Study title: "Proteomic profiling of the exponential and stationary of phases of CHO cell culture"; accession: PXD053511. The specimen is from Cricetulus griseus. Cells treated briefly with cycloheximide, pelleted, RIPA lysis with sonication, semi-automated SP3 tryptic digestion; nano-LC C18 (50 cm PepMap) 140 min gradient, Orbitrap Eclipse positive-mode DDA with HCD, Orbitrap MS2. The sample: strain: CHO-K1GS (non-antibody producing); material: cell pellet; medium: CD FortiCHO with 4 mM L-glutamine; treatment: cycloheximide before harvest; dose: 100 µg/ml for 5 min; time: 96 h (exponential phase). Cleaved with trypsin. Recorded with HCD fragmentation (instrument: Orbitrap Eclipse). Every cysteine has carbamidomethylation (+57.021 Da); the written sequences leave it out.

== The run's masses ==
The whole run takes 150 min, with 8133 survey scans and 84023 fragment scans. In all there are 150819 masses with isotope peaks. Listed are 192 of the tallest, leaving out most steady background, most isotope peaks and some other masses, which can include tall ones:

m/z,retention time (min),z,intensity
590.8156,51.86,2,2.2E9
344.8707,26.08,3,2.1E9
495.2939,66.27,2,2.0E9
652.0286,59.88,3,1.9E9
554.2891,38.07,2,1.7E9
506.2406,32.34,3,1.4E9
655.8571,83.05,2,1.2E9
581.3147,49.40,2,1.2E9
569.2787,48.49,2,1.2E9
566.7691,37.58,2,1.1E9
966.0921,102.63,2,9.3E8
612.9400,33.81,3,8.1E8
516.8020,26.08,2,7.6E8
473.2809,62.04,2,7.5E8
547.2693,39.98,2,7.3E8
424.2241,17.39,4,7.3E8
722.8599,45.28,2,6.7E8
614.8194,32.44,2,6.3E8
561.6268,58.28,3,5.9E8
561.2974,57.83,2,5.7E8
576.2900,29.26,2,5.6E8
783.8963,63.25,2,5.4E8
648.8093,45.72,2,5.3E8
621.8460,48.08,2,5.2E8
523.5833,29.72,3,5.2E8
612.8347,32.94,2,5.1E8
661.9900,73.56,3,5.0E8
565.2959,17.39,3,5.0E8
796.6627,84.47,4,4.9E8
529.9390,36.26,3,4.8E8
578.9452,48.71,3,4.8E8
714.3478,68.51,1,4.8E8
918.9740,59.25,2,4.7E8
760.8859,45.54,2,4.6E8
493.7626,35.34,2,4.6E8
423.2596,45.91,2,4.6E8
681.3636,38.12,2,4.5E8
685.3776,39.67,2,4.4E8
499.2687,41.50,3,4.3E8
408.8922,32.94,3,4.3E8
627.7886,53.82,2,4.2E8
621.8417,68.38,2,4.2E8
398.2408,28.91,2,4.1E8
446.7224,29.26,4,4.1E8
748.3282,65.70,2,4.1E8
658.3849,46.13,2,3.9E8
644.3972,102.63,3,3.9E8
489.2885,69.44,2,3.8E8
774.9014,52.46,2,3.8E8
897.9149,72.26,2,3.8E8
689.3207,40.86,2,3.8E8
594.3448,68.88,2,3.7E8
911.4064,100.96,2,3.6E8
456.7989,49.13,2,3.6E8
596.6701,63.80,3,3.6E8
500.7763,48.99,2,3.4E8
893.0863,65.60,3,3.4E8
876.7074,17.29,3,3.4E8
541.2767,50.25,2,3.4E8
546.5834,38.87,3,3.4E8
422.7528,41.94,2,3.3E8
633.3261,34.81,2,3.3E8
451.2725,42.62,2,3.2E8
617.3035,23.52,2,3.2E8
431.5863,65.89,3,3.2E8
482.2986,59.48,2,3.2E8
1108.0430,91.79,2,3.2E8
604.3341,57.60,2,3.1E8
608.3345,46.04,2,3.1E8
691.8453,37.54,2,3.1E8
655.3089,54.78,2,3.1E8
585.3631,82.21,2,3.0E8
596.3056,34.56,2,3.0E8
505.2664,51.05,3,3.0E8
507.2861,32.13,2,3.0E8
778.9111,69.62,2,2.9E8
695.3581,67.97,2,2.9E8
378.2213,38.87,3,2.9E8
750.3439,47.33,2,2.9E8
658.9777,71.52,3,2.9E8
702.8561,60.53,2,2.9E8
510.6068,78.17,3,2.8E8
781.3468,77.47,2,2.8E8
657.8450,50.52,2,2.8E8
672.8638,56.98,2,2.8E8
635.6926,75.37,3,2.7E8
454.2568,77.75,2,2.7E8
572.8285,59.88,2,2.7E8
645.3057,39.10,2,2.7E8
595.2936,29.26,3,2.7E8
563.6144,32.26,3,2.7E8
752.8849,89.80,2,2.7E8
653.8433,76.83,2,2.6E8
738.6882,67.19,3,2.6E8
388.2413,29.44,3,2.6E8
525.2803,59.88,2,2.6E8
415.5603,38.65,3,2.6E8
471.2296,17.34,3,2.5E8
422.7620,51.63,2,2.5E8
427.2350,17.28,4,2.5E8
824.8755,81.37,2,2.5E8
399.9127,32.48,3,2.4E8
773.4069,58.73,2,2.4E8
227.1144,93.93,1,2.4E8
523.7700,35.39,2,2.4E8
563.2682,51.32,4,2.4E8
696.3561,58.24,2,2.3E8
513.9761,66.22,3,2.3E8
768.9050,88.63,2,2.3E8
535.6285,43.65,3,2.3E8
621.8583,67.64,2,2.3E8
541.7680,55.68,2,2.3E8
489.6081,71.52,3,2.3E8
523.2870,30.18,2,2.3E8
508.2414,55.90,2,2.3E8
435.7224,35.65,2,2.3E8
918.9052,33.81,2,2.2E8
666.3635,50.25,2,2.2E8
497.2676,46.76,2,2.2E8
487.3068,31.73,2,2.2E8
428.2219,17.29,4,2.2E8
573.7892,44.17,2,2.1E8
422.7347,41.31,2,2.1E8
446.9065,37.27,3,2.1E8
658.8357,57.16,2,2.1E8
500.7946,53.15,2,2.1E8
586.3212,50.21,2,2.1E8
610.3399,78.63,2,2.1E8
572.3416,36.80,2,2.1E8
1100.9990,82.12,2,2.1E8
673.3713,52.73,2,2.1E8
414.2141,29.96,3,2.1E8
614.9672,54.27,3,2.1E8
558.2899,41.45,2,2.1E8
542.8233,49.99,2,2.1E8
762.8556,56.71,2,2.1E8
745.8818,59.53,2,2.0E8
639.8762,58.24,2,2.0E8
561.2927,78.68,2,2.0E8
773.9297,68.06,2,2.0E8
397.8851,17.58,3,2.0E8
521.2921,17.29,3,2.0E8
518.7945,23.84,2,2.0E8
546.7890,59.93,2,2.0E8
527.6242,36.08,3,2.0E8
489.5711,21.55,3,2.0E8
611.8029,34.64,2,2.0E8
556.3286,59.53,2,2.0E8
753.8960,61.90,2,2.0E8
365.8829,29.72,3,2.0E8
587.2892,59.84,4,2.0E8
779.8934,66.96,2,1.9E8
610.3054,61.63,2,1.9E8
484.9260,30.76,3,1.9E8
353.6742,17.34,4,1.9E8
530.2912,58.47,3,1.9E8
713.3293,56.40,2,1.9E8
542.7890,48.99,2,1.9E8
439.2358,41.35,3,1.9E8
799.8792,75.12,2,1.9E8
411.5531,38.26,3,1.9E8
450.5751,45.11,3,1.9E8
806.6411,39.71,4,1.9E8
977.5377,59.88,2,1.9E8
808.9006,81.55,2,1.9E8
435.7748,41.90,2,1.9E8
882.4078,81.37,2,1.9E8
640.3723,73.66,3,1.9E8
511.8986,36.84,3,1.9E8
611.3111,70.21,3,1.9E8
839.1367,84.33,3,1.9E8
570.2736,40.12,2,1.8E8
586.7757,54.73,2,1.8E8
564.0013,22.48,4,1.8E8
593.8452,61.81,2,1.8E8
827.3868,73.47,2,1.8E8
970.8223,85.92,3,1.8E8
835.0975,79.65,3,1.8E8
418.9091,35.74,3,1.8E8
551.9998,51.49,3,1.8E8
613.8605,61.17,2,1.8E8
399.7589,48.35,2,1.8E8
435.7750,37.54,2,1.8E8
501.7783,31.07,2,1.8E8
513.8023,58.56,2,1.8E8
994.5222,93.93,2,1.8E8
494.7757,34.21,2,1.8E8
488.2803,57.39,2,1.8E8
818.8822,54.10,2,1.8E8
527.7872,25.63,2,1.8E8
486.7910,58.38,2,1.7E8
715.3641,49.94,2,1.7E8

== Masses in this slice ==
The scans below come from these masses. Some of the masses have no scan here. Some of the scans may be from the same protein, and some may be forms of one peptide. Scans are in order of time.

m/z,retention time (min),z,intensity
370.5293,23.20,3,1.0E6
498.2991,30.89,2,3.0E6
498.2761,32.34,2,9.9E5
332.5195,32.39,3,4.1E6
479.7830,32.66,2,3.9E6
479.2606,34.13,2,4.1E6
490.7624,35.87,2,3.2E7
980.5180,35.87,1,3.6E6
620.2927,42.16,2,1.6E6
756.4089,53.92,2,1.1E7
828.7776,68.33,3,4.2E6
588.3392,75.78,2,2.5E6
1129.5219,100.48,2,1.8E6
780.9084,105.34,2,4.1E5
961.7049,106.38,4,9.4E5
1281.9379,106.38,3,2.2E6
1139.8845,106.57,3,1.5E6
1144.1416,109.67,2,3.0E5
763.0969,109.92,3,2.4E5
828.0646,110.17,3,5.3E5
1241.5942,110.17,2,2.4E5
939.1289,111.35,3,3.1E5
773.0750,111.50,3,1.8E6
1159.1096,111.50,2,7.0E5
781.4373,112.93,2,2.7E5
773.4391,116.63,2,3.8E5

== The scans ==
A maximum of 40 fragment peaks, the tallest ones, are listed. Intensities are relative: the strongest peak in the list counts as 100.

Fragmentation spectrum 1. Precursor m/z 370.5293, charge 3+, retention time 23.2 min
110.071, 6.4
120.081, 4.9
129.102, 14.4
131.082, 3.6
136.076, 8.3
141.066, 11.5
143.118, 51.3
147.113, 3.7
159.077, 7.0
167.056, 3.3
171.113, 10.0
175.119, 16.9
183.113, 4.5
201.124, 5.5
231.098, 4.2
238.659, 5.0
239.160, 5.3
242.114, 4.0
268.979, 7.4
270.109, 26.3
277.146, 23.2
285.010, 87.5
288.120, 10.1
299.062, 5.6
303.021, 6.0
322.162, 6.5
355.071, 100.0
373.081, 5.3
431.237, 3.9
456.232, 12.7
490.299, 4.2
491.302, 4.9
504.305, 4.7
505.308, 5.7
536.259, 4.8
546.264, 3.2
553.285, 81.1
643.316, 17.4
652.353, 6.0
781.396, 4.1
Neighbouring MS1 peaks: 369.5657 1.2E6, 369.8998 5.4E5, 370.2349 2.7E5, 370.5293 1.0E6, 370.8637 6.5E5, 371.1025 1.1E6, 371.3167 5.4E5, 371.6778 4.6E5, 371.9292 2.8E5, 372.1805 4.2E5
Best candidate: GLGTEVPGSHR - confident
Explained peaks: 175.119 [y1] | 456.232 [y4] | 553.285 [y5] | 277.146 [y5^2+] | 652.353 [y6] | 781.396 [y7] | 171.113 [b2] | 536.259 [y5-17] | 143.118 [a2] | 242.114 [int PGS] | 270.109 [int GTE-18] | 288.120 [int GTE] | 110.071 [H immonium]

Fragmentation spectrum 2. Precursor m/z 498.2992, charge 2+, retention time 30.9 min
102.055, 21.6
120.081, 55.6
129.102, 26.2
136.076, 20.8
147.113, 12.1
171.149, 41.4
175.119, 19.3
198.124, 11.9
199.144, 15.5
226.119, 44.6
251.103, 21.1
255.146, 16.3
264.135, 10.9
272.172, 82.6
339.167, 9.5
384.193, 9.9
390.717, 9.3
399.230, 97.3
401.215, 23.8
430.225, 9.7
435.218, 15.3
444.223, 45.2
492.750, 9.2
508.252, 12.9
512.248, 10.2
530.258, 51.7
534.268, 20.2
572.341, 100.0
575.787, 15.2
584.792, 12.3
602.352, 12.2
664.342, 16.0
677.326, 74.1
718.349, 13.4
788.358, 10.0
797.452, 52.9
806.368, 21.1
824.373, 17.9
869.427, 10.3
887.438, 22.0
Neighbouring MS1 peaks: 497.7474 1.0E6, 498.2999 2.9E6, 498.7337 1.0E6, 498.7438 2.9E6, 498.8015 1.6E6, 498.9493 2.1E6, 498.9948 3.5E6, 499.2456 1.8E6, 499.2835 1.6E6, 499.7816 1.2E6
Best candidate: VVPQPSLQK - probable
Explained peaks: 147.113 [y1] | 572.341 [y5] | 797.452 [y7] | 399.230 [y7^2+] | 199.144 [b2] | 129.102 [y1-18] | 390.717 [y7-17^2+] | 171.149 [a2]
Likely also present: KVSHQGYSPTTEFEEPR/4 at m/z 498.74, with 175.119 [y1] | 272.172 [y2] | 401.215 [y3] | 530.258 [y4] | 677.326 [y5] | 806.368 [y6] | 887.438 [b8]

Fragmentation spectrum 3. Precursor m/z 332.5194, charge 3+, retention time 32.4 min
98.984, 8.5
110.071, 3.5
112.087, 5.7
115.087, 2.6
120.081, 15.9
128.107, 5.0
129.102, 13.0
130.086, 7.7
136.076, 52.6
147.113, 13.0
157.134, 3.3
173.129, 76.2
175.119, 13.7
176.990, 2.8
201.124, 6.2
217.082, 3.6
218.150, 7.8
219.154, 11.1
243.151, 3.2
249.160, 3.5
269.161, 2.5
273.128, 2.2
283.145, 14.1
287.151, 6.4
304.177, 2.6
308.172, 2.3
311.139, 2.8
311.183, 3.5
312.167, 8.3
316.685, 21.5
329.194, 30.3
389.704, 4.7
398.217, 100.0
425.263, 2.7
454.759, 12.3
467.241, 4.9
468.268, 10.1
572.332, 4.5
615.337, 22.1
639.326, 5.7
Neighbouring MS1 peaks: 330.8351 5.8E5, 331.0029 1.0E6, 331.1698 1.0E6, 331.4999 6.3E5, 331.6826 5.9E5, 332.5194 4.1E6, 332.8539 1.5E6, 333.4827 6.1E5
Best candidate: SLYFRPGR - confident
Explained peaks: 175.119 [y1] | 329.194 [y3] | 243.151 [y4^2+] | 316.685 [y5^2+] | 398.217 [y6^2+] | 454.759 [y7^2+] | 201.124 [b2] | 311.183 [y3-18] | 312.167 [y3-17] | 468.268 [y4-17] | 615.337 [y5-17] | 308.172 [y5-17^2+] | 389.704 [y6-17^2+] | 173.129 [a2] | 283.145 [int YF-28] | 304.177 [int FR] | 311.139 [int YF] | 467.241 [int YFR] | 112.087 [R-17 immonium] | 120.081 [F immonium] | 136.076 [Y immonium]

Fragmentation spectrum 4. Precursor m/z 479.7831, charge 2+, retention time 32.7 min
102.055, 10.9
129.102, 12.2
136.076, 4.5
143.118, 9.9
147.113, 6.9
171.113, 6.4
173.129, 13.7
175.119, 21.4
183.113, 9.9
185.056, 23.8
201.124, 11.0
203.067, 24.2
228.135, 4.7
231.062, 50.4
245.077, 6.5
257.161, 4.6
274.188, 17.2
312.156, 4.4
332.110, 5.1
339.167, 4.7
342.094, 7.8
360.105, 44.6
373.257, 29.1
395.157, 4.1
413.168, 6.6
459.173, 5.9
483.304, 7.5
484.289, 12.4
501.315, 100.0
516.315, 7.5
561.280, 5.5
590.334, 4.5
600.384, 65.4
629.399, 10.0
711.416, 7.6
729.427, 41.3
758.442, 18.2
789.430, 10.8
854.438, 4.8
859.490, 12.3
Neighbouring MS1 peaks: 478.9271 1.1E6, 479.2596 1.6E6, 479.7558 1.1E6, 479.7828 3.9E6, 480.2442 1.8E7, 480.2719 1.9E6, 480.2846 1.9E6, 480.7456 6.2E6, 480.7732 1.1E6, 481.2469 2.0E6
Best candidate: VTELLQQK - probable
Explained peaks: 147.113 [y1] | 516.315 [y4] | 629.399 [y5] | 758.442 [y6] | 859.490 [y7] | 201.124 [b2] | 129.102 [y1-18] | 257.161 [y2-18] | 183.113 [b2-18] | 312.156 [b3-18] | 173.129 [a2] | 102.055 [E immonium]
Likely also present: DDEVQVVR/2 at m/z 480.24, with 175.119 [y1] | 231.062 [b2] | 274.188 [y2] | 360.105 [b3] | 373.257 [y3] | 459.173 [b4] | 501.315 [y4] | 600.384 [y5] | 729.427 [y6]

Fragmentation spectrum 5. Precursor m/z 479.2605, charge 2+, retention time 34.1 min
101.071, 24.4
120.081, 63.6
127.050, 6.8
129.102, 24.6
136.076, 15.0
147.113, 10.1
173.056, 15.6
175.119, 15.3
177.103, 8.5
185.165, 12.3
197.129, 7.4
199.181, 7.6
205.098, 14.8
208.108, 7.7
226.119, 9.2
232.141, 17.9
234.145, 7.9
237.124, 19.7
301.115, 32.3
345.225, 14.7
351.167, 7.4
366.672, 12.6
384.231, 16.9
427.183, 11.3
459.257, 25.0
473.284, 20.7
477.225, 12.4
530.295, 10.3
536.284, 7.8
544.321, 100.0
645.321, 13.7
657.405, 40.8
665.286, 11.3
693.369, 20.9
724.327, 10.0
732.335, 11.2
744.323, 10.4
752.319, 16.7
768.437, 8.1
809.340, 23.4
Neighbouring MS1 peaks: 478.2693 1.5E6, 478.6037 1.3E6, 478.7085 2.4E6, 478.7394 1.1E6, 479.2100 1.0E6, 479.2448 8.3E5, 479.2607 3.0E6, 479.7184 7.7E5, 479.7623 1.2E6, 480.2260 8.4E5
Best candidate: GDQIAQLGR - confident
Explained peaks: 175.119 [y1] | 232.141 [y2] | 345.225 [y3] | 473.284 [y4] | 544.321 [y5] | 657.405 [y6] | 173.056 [b2] | 301.115 [b3] | 768.437 [y7-17] | 101.071 [Q immonium]
Likely also present: FGSGMNMGR/2 at m/z 478.71, with 205.098 [b2] | 477.225 [y4] | 665.286 [y6] | 752.319 [y7] | 809.340 [y8]

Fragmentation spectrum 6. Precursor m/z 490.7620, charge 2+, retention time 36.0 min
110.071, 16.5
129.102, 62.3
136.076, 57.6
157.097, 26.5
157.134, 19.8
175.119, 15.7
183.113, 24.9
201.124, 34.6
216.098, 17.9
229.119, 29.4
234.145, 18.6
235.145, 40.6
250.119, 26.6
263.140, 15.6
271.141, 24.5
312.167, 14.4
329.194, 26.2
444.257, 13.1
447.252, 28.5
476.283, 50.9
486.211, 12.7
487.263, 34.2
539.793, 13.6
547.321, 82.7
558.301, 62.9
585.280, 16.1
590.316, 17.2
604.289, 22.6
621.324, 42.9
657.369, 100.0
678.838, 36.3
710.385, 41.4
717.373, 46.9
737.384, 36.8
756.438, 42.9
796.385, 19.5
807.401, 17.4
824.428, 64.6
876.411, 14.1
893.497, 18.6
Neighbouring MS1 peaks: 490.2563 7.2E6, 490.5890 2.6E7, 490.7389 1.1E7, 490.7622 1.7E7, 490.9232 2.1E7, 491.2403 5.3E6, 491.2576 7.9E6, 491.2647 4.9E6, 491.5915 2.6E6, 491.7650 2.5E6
Best candidate: GVNYASITR - confident
Explained peaks: 175.119 [y1] | 476.283 [y4] | 547.321 [y5] | 710.385 [y6] | 824.428 [y7] | 157.097 [b2] | 271.141 [b3] | 807.401 [y7-17] | 129.102 [a2] | 136.076 [Y immonium]
Likely also present: LDYGQHVVAGTPGR/3 at m/z 490.59, with 229.119 [b2] | 329.194 [y3] | 487.263 [y5] | 558.301 [y6] | 657.369 [y7] | 756.438 [y8] | 893.497 [y9]

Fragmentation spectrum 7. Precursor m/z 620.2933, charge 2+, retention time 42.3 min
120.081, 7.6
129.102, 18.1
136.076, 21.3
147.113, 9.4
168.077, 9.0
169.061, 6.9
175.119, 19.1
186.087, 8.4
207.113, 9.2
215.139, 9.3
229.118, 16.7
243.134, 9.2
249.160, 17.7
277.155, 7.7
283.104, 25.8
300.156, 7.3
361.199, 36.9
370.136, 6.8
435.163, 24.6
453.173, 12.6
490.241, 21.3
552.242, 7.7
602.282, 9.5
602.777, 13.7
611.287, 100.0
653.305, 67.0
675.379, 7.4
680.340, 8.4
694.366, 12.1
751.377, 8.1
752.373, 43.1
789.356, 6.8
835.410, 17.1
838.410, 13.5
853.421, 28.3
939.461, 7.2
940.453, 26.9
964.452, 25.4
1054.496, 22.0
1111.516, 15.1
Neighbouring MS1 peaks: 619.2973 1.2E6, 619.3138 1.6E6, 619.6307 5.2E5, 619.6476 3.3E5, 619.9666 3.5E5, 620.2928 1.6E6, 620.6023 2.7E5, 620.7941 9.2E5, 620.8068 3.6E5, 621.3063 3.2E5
Best candidate: QGNSTVYEWR - confident
Explained peaks: 175.119 [y1] | 361.199 [y2] | 490.241 [y3] | 653.305 [y4] | 752.373 [y5] | 853.421 [y6] | 940.453 [y7] | 1054.496 [y8] | 1111.516 [y9] | 186.087 [b2] | 835.410 [y6-18] | 168.077 [b2-18] | 169.061 [b2-17] | 283.104 [b3-17] | 370.136 [b4-17] | 611.287 [parent-18^2+] | 136.076 [Y immonium]

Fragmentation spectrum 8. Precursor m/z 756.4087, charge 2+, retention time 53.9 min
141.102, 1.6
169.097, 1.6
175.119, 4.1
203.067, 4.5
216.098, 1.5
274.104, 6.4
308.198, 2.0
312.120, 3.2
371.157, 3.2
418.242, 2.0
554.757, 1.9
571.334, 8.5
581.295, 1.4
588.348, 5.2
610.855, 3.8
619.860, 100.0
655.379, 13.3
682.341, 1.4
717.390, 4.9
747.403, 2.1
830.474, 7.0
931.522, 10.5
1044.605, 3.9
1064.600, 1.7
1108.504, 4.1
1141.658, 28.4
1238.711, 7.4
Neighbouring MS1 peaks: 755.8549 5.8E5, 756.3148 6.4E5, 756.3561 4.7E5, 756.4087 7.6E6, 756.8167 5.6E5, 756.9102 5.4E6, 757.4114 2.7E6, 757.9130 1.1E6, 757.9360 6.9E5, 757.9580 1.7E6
Best candidate: unidentified

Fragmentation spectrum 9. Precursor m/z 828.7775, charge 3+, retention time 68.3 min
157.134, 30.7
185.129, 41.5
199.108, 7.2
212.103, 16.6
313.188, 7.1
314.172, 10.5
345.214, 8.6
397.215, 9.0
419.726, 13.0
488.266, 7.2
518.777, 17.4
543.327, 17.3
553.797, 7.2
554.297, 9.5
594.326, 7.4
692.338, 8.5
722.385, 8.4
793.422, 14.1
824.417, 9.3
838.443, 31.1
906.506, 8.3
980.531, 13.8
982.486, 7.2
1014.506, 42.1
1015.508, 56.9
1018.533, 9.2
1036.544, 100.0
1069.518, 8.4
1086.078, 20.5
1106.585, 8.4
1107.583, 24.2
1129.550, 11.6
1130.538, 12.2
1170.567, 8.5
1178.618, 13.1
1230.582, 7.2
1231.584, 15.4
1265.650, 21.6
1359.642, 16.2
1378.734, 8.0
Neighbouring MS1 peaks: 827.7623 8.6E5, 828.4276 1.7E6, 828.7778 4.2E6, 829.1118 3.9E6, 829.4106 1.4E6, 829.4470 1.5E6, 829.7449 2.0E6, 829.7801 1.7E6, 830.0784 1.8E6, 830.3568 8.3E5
Best candidate: ALEPNPTLAQALSAAPTPTASHPTK - probable
Explained peaks: 345.214 [y3] | 838.443 [y8] | 419.726 [y8^2+] | 1036.544 [y10] | 518.777 [y10^2+] | 1107.583 [y11] | 554.297 [y11^2+] | 1178.618 [y12] | 1265.650 [y13] | 1378.734 [y14] | 980.531 [y20^2+] | 1086.078 [y22^2+] | 185.129 [b2] | 314.172 [b3] | 1106.585 [b11] | 157.134 [a2] | 199.108 [int PT] | 212.103 [int PN] | 313.188 [int LAQ] | 594.326 [int PNPTLA]
Likely also present: ALIGATDPGDAMPGTIR/2 at m/z 828.43, with 543.327 [y5] | 982.486 [b11] | 1014.506 [y10] | 1230.582 [y12]

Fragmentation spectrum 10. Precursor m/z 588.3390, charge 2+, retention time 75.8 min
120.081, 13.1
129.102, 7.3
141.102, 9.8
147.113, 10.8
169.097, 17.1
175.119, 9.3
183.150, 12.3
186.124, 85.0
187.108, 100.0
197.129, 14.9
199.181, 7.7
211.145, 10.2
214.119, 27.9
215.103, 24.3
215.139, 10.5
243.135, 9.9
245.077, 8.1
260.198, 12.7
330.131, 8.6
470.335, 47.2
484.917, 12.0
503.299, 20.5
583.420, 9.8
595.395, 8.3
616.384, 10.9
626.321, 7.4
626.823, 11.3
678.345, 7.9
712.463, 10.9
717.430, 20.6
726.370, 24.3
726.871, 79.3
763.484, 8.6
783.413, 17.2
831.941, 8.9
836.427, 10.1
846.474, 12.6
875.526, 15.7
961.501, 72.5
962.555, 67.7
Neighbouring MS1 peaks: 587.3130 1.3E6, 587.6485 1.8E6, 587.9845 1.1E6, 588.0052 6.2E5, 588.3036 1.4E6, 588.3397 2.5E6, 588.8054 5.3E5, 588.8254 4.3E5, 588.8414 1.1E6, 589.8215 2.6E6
Best candidate: NVSYEIPLLK - confident
Explained peaks: 147.113 [y1] | 260.198 [y2] | 470.335 [y4] | 583.420 [y5] | 712.463 [y6] | 875.526 [y7] | 962.555 [y8] | 214.119 [b2] | 129.102 [y1-18] | 186.124 [a2]
Likely also present: DVDETIGWIK/2 at m/z 588.30, with 215.103 [b2] | 330.131 [b3] | 503.299 [y4] | 616.384 [y5] | 717.430 [y6] | 846.474 [y7] | 961.501 [y8]

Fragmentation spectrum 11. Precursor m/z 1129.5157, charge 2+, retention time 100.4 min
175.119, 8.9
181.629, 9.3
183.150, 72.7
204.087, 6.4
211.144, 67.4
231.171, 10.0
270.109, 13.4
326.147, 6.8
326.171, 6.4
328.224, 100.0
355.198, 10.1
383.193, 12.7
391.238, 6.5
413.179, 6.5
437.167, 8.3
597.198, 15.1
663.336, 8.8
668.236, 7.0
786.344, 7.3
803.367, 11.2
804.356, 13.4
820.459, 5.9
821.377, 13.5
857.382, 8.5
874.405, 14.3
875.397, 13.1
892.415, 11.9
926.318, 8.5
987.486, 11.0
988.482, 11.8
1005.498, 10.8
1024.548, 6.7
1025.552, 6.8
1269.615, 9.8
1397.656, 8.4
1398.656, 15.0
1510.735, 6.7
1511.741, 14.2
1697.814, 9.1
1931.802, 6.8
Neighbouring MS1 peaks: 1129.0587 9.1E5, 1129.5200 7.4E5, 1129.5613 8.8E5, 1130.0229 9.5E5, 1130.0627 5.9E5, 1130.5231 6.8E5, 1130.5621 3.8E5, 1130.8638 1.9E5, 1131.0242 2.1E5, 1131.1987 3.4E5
Best candidate: GGTGASYNLAIEEACTYGDPIV - probable
Explained peaks: 231.171 [y2] | 328.224 [y3] | 663.336 [y6] | 821.377 [b9] | 892.415 [b10] | 1005.498 [b11] | 326.147 [b5-18] | 413.179 [b6-18] | 803.367 [b9-18] | 804.356 [b9-17] | 874.405 [b10-18] | 875.397 [b10-17] | 987.486 [b11-18] | 988.482 [b11-17] | 183.150 [int PI-28] | 211.144 [int PI] | 270.109 [int GDP] | 326.171 [int DPI] | 383.193 [int GDPI] | 437.167 [int TYGD]
Likely also present: LSATSTWLEDEGFGATTVMLK/2 at m/z 1129.06, with 391.238 [y3] | 820.459 [y8] | 1024.548 [y10] | 1397.656 [y13]

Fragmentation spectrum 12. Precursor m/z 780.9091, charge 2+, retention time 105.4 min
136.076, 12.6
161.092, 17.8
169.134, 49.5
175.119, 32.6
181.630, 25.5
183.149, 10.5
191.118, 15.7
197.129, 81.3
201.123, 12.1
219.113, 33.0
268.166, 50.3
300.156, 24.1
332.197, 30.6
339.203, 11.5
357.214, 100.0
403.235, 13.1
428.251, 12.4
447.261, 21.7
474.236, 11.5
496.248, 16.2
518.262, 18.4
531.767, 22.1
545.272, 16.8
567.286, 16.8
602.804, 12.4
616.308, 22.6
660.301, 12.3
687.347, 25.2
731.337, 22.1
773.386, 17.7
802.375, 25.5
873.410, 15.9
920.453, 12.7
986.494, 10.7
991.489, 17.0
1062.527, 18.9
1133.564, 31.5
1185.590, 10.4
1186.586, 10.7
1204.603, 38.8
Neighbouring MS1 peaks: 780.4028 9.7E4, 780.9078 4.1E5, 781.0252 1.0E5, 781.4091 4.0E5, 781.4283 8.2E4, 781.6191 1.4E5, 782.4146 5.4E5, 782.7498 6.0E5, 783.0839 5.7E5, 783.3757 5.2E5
Best candidate: no reliable match

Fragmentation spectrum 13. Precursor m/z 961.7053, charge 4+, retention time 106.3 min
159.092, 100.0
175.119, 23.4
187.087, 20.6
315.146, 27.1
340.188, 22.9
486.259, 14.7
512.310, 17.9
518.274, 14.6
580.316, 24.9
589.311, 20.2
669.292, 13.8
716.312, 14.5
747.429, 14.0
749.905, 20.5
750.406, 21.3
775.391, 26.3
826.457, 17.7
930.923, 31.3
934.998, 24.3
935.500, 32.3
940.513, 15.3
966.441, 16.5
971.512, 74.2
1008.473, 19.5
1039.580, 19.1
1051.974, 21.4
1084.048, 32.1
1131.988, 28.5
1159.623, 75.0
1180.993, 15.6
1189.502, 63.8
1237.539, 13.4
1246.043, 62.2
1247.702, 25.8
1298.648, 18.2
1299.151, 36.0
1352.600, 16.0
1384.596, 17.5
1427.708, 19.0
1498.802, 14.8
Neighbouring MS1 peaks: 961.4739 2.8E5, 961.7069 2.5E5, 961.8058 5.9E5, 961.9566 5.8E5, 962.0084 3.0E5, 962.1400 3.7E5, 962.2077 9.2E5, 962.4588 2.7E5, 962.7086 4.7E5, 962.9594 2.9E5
Best candidate: GAWPSTLLSVQNVIDCGNAGSCEGGNDLPVWAYAHK - probable
Explained peaks: 518.274 [y4] | 589.311 [y5] | 775.391 [y6] | 971.512 [y8] | 486.259 [y8^2+] | 1427.708 [y13] | 930.923 [y17^2+] | 966.441 [y18^2+] | 1051.974 [y20^2+] | 1131.988 [y21^2+] | 1189.502 [y22^2+] | 1246.043 [y23^2+] | 1352.600 [y25^2+] | 315.146 [b3] | 1180.993 [y22-17^2+] | 1237.539 [y23-17^2+] | 512.310 [int PSTLL] | 159.092 [W immonium]
Likely also present: GALEESEPPDVEMPLEPSDIATDLSLK/3 at m/z 961.47, with 716.312 [b7] | 747.429 [y7] | 1159.623 [y11] | 1384.596 [b13] | 1498.802 [y14]

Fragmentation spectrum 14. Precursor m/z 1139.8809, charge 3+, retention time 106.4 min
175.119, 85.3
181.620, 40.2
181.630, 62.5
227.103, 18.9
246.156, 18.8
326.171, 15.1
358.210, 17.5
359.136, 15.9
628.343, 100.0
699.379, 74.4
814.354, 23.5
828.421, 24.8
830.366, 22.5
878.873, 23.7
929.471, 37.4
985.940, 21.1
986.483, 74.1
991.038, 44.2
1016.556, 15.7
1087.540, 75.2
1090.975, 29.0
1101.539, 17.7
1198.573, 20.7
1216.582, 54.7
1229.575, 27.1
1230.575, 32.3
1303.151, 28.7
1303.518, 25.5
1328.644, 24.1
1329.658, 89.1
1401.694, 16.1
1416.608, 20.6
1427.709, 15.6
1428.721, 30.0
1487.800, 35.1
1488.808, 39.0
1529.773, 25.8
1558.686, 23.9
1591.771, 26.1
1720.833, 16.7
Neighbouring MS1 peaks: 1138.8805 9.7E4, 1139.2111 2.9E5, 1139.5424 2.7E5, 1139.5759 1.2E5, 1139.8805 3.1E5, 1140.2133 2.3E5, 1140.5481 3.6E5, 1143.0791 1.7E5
Best candidate: DAGSDRIDWGDDIAASEITVLETGTEAPEGVAR picked at isotope +1 - confident
Explained peaks: 175.119 [y1] | 246.156 [y2] | 628.343 [y6] | 699.379 [y7] | 828.421 [y8] | 929.471 [y9] | 986.483 [y10] | 1087.540 [y11] | 1216.582 [y12] | 1329.658 [y13] | 1428.721 [y14] | 1529.773 [y15] | 830.366 [b8] | 1303.518 [b12] | 1416.608 [b13] | 1558.686 [b15] | 1198.573 [y12-18] | 814.354 [b16-18^2+] | 878.873 [b17-18^2+] | 985.940 [b19-18^2+] | 227.103 [int PE] | 359.136 [int DWG]

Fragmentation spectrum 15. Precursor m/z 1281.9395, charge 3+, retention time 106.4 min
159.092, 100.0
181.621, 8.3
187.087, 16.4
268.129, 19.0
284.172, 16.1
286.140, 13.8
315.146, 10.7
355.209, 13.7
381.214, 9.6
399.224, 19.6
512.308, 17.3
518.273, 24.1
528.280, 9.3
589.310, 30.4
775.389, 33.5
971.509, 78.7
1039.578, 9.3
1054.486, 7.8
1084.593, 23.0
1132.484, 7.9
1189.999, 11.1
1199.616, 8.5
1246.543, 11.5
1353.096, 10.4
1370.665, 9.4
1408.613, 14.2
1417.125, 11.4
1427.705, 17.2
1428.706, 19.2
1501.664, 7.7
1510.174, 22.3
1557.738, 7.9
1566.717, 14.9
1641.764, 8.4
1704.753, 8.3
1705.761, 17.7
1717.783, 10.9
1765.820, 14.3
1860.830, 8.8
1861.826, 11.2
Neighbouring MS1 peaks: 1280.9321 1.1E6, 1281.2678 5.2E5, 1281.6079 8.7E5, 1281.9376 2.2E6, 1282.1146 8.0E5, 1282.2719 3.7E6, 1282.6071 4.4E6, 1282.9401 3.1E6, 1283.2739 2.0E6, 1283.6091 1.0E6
Same neutral mass as scan 13, at another charge and at about the same time. The peaks in common include scan 13's b3, y4, y5, y6, y8 and y13.
Best candidate: GAWPSTLLSVQNVIDCGNAGSCEGGNDLPVWAYAHK - probable
Explained peaks: 284.172 [y2] | 355.209 [y3] | 518.273 [y4] | 589.310 [y5] | 775.389 [y6] | 971.509 [y8] | 1084.593 [y9] | 1199.616 [y10] | 1427.705 [y13] | 1860.830 [y17] | 315.146 [b3] | 268.129 [int PST-18] | 286.140 [int PST] | 399.224 [int PSTL] | 512.308 [int PSTLL] | 159.092 [W immonium] | 1428.706 [y13 13C] | 1861.826 [y17 13C]

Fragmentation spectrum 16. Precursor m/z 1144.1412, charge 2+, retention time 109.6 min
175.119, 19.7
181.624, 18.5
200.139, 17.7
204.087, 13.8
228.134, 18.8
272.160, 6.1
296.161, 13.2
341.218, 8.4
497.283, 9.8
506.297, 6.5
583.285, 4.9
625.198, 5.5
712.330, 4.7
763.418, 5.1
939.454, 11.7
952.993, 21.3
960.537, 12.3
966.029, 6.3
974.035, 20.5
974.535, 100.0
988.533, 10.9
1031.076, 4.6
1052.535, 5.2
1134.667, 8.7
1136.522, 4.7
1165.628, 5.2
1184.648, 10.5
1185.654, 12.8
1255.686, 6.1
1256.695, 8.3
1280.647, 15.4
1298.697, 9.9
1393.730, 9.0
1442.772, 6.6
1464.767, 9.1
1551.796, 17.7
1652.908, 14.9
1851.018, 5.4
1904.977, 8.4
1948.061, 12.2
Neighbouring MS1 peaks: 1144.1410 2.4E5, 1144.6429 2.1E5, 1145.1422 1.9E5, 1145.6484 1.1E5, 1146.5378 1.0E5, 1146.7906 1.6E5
Best candidate: NILPPTPIWAPVPNLSTELSK - probable
Explained peaks: 988.533 [y9] | 1184.648 [y11] | 1255.686 [y12] | 974.035 [y18^2+] | 228.134 [b2] | 341.218 [b3] | 200.139 [a2] | 1185.654 [y11 13C] | 1256.695 [y12 13C]

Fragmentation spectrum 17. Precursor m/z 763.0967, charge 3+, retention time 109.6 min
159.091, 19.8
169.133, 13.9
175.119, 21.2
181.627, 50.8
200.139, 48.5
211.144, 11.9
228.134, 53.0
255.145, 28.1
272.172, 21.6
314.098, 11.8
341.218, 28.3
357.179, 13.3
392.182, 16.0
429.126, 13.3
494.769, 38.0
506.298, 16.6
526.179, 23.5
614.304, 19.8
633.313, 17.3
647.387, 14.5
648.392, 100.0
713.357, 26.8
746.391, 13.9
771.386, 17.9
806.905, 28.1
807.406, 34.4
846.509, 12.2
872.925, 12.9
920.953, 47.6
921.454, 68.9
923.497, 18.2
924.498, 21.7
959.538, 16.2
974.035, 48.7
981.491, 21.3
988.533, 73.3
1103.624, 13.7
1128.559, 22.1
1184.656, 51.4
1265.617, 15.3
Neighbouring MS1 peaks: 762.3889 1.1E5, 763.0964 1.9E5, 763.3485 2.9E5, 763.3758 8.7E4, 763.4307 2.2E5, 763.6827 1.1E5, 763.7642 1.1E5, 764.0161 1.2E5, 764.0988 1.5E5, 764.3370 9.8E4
The same neutral mass as scan 16, in a different charge state and at about the same time. The peaks in common include that scan's b2, b3, y9, y11 and y18^2+.
Best candidate: NILPPTPIWAPVPNLSTELSK - probable
Explained peaks: 988.533 [y9] | 494.769 [y9^2+] | 1184.656 [y11] | 974.035 [y18^2+] | 228.134 [b2] | 341.218 [b3] | 846.509 [b8] | 1103.624 [b10] | 200.139 [a2] | 506.298 [int PPTPI] | 159.091 [W immonium]

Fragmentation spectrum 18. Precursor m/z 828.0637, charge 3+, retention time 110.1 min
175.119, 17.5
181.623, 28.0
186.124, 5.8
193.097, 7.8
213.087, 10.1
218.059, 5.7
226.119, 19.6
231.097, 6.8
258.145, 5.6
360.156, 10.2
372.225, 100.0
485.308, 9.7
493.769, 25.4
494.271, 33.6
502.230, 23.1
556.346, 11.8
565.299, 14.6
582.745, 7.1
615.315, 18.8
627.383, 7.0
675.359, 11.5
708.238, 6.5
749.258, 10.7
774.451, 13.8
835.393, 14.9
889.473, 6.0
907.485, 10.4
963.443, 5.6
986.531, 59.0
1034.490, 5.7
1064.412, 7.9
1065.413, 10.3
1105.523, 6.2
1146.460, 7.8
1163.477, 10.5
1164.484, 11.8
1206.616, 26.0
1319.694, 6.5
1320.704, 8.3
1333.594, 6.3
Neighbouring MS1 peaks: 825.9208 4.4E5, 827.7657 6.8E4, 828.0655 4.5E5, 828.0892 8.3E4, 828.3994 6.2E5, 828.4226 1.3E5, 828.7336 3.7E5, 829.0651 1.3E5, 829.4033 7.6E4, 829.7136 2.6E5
Best candidate: GCDNNFIENVLGYPDFAAIPQK - confident
Explained peaks: 372.225 [y3] | 485.308 [y4] | 556.346 [y5] | 627.383 [y6] | 774.451 [y7] | 889.473 [y8] | 986.531 [y9] | 493.769 [y9^2+] | 1206.616 [y11] | 1319.694 [y12] | 218.059 [b2] | 708.238 [b6] | 1064.412 [b9] | 1163.477 [b10] | 1333.594 [b12] | 258.145 [y2-17] | 1146.460 [b10-17] | 213.087 [int PD] | 226.119 [int PQ] | 360.156 [int PDF] | 502.230 [int PDFAA] | 615.315 [int PDFAAI] | 1065.413 [b9 13C] | 1164.484 [b10 13C] | 1320.704 [y12 13C]

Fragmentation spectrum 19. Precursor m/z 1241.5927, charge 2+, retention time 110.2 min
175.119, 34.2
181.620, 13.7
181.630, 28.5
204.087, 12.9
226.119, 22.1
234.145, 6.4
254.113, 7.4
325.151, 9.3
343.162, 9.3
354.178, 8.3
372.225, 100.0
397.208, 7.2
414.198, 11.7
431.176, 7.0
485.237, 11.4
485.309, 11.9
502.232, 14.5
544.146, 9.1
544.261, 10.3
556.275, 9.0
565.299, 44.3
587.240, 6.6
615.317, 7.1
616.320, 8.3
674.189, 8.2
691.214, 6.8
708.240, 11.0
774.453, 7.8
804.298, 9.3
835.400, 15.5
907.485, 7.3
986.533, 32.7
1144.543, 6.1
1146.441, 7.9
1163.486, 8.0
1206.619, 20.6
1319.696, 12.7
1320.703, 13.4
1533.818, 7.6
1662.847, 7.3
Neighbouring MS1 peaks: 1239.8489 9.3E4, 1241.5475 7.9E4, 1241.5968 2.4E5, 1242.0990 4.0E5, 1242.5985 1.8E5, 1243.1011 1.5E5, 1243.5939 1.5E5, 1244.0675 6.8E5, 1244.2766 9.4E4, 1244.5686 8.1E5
The same neutral mass as scan 18, at another charge and at about the same time. Recurring here: that scan's b6, b10, y3, y4, y7, y9, y11 and y12.
Best candidate: GCDNNFIENVLGYPDFAAIPQK - probable
Explained peaks: 372.225 [y3] | 485.309 [y4] | 774.453 [y7] | 986.533 [y9] | 1206.619 [y11] | 1319.696 [y12] | 708.240 [b6] | 1163.486 [b10] | 544.146 [b5-17] | 691.214 [b6-17] | 804.298 [b7-17] | 226.119 [int PQ] | 325.151 [int ENV-18] | 343.162 [int ENV] | 502.232 [int PDFAA] | 615.317 [int PDFAAI] | 1320.703 [y12 13C]

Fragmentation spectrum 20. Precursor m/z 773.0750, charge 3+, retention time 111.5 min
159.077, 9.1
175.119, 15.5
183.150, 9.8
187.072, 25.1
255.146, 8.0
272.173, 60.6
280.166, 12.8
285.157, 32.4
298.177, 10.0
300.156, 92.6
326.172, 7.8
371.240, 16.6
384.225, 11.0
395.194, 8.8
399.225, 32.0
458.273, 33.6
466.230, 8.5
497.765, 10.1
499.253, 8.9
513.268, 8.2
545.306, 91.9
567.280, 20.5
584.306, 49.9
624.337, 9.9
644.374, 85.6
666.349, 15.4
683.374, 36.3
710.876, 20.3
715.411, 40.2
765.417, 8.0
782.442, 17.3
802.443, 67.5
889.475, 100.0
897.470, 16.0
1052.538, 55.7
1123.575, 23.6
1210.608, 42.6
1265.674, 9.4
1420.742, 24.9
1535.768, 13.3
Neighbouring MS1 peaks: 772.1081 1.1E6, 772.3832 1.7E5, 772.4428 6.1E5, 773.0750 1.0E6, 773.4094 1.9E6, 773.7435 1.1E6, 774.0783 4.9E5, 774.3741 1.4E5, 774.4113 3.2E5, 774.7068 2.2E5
Best candidate: DALVNAVVDPLSAYSSAVSSVPR - confident
Explained peaks: 175.119 [y1] | 272.173 [y2] | 371.240 [y3] | 458.273 [y4] | 545.306 [y5] | 644.374 [y6] | 715.411 [y7] | 802.443 [y8] | 889.475 [y9] | 1052.538 [y10] | 1123.575 [y11] | 1210.608 [y12] | 1420.742 [y14] | 710.876 [y14^2+] | 1535.768 [y15] | 187.072 [b2] | 300.156 [b3] | 399.225 [b4] | 513.268 [b5] | 584.306 [b6] | 683.374 [b7] | 782.442 [b8] | 897.470 [b9] | 1265.674 [b13] | 255.146 [y2-17] | 567.280 [b6-17] | 666.349 [b7-17] | 765.417 [b8-17] | 159.077 [a2] | 280.166 [int PLS-18] | 285.157 [int VNA] | 298.177 [int PLS] | 326.172 [int DPL] | 384.225 [int VNAV]

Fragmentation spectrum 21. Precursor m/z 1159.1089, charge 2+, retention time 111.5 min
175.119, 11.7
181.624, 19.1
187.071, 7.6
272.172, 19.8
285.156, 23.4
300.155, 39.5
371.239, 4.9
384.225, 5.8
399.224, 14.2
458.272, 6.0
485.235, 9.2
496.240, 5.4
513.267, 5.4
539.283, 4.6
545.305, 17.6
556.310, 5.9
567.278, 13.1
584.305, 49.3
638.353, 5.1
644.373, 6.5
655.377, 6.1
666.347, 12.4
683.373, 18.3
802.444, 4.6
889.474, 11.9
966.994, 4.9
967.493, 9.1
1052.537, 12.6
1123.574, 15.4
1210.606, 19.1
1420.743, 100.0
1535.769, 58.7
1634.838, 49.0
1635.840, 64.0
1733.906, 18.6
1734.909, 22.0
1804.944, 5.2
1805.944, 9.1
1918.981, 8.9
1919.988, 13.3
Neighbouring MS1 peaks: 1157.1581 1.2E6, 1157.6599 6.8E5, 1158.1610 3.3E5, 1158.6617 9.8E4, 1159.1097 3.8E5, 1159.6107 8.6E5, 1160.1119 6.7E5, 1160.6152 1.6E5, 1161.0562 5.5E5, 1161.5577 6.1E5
Same neutral mass as scan 20, in a different charge state and at about the same time. Recurring here: scan 20's y6, y8, y9, y10, y11, y12, y14 and y15.
Best candidate: DALVNAVVDPLSAYSSAVSSVPR - confident
Explained peaks: 175.119 [y1] | 272.172 [y2] | 371.239 [y3] | 458.272 [y4] | 545.305 [y5] | 644.373 [y6] | 802.444 [y8] | 889.474 [y9] | 1052.537 [y10] | 1123.574 [y11] | 1210.606 [y12] | 1420.743 [y14] | 1535.769 [y15] | 1634.838 [y16] | 1733.906 [y17] | 1804.944 [y18] | 1918.981 [y19] | 187.071 [b2] | 300.155 [b3] | 399.224 [b4] | 513.267 [b5] | 584.305 [b6] | 683.373 [b7] | 496.240 [b5-17] | 567.278 [b6-17] | 666.347 [b7-17] | 556.310 [a6] | 655.377 [a7] | 285.156 [int VNA] | 384.225 [int VNAV] | 1635.840 [y16 13C] | 1734.909 [y17 13C] | 1805.944 [y18 13C] | 1919.988 [y19 13C]

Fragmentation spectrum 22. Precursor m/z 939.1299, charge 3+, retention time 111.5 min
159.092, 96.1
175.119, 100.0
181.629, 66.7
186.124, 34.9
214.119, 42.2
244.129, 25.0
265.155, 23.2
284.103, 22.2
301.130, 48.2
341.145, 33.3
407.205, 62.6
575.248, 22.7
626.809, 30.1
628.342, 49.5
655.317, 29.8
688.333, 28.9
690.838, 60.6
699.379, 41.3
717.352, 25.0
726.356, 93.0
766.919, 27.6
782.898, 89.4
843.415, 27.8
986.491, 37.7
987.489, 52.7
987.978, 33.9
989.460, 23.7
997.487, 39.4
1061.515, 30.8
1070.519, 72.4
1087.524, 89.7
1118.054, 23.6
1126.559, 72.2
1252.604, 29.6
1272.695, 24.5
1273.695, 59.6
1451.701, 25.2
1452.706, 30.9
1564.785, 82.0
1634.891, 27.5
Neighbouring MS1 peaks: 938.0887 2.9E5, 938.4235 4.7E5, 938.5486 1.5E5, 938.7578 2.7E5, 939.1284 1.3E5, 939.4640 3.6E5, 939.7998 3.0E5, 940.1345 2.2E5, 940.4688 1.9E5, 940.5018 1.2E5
Best candidate: IDWGDDIAASEITVLETGTEAPEGVAR - possible
Explained peaks: 175.119 [y1] | 628.342 [y6] | 699.379 [y7] | 986.491 [y10] | 1070.519 [y11-17] | 159.092 [W immonium]

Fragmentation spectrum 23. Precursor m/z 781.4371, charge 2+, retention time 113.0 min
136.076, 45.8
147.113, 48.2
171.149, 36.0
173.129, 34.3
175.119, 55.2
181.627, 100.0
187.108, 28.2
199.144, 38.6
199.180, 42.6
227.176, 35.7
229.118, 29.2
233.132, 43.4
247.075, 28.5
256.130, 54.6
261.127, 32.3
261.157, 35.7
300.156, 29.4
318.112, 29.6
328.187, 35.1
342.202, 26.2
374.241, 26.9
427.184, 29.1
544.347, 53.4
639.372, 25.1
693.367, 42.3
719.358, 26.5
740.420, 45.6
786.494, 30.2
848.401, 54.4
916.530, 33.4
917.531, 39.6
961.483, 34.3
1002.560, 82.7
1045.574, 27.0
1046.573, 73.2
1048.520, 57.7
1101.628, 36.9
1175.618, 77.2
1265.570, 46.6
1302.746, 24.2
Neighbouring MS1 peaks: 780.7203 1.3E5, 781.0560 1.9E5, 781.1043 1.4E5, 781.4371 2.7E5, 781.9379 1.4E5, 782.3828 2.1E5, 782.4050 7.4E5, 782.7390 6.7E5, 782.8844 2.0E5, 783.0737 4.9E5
Best candidate: M(+15.99)LSLVSTLQDLIGR - probable
Explained peaks: 175.119 [y1] | 1002.560 [y9] | 1101.628 [y10] | 261.127 [b2] | 233.132 [a2]
Likely also present: VSSLEEMLQGLLNK/2 at m/z 780.92, with 147.113 [y1] | 187.108 [b2] | 261.157 [y2] | 374.241 [y3] | 544.347 [y5] | 916.530 [y8] | 1045.574 [y9]

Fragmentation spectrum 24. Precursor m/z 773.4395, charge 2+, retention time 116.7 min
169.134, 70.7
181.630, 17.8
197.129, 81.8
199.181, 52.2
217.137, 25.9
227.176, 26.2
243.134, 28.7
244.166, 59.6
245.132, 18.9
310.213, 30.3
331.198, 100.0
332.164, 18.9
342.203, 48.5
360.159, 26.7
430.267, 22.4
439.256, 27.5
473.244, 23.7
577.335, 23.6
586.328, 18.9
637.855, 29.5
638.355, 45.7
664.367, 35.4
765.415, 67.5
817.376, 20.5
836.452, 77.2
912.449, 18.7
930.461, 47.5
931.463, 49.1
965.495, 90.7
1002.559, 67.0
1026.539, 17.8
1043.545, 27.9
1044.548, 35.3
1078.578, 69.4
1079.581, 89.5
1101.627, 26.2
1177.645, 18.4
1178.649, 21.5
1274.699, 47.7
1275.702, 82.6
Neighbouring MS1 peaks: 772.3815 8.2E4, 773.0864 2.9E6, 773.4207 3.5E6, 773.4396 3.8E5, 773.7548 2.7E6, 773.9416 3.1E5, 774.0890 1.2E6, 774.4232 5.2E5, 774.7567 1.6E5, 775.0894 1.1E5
Relative to scan 23, this peptide measures about 16.00 Da lighter. Recurring here: scan 23's y9 and y10. Shifted by that mass: scan 23's b2 to 245.132.
Best candidate: MLSLVSTLQDLIGR - probable
Explained peaks: 1002.559 [y9] | 1101.627 [y10] | 245.132 [b2] | 332.164 [b3] | 217.137 [a2]
Likely also present: LIDMLSEAGLPVIEATSFVSPK/3 at m/z 773.09, with 227.176 [b2] | 244.166 [y2] | 331.198 [y3] | 342.203 [b3] | 430.267 [y4] | 473.244 [b4] | 577.335 [y5] | 586.328 [b5] | 664.367 [y6] | 765.415 [y7] | 836.452 [y8] | 930.461 [b9] | 965.495 [y9] | 1043.545 [b10] | 1078.578 [y10] | 1177.645 [y11] | 1274.699 [y12]

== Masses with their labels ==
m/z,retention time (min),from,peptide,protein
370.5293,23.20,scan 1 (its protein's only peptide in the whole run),GLGTEVPGSHR,Transmembrane protein 205 (G3H6A2) (rests on one peptide)
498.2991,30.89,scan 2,VVPQPSLQK,Sec24b
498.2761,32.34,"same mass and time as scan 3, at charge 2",SLYFRPGR,ctsz
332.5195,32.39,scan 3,SLYFRPGR,ctsz
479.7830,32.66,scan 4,VTELLQQK,Cdk5rap3
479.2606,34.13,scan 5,GDQIAQLGR,ctsz
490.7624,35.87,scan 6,GVNYASITR,ctsz
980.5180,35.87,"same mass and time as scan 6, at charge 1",GVNYASITR,ctsz
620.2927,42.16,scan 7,QGNSTVYEWR,Cdk5rap3
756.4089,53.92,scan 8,not assigned,-
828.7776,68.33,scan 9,ALEPNPTLAQALSAAPTPTASHPTK,Sec24b
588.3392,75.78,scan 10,NVSYEIPLLK,Cdk5rap3
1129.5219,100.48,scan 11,GGTGASYNLAIEEACTYGDPIV,ctsz
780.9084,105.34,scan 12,not assigned,-
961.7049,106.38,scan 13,GAWPSTLLSVQNVIDCGNAGSCEGGNDLPVWAYAHK,ctsz
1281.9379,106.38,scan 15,GAWPSTLLSVQNVIDCGNAGSCEGGNDLPVWAYAHK,ctsz
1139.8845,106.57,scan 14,DAGSDRIDWGDDIAASEITVLETGTEAPEGVAR picked at isotope +1,Cdk5rap3
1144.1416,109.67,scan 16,NILPPTPIWAPVPNLSTELSK,Sec24b
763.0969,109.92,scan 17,NILPPTPIWAPVPNLSTELSK,Sec24b
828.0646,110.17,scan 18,GCDNNFIENVLGYPDFAAIPQK,Sec24b
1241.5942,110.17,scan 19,GCDNNFIENVLGYPDFAAIPQK,Sec24b
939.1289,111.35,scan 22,IDWGDDIAASEITVLETGTEAPEGVAR (uncertain),"Cdk5rap3, if the peptide is right"
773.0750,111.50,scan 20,DALVNAVVDPLSAYSSAVSSVPR,Sec24b
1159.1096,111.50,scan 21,DALVNAVVDPLSAYSSAVSSVPR,Sec24b
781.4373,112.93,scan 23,M(+15.99)LSLVSTLQDLIGR,Cdk5rap3
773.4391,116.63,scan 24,MLSLVSTLQDLIGR,Cdk5rap3

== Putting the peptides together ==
- Scans 2, 9, 16, 17, 18, 19, 20 and 21: 5 peptides of Protein transport protein Sec24B isoform X2 (Sec24b, A0A9J7J6I2). These scans cover residues 446-470, 545-565, 1053-1075, 1152-1160 and 1187-1208 of its 1281 residues.
- Scans 3, 5, 6, 11, 13 and 15: 5 peptides of Cathepsin Z (ctsz, Q9EPP7). These scans cover residues 26-33, 41-49, 75-83, 113-148 and 285-306 of its 306 residues.
- Scans 4, 7, 10, 14, 23 and 24: 5 peptides of CDK5 regulatory subunit associated protein 3 (Cdk5rap3, A0A8C2LKA0). These scans cover residues 121-130, 232-241, 300-332, 394-407 and 429-436 of its 502 residues. Scan 22 may belong here too.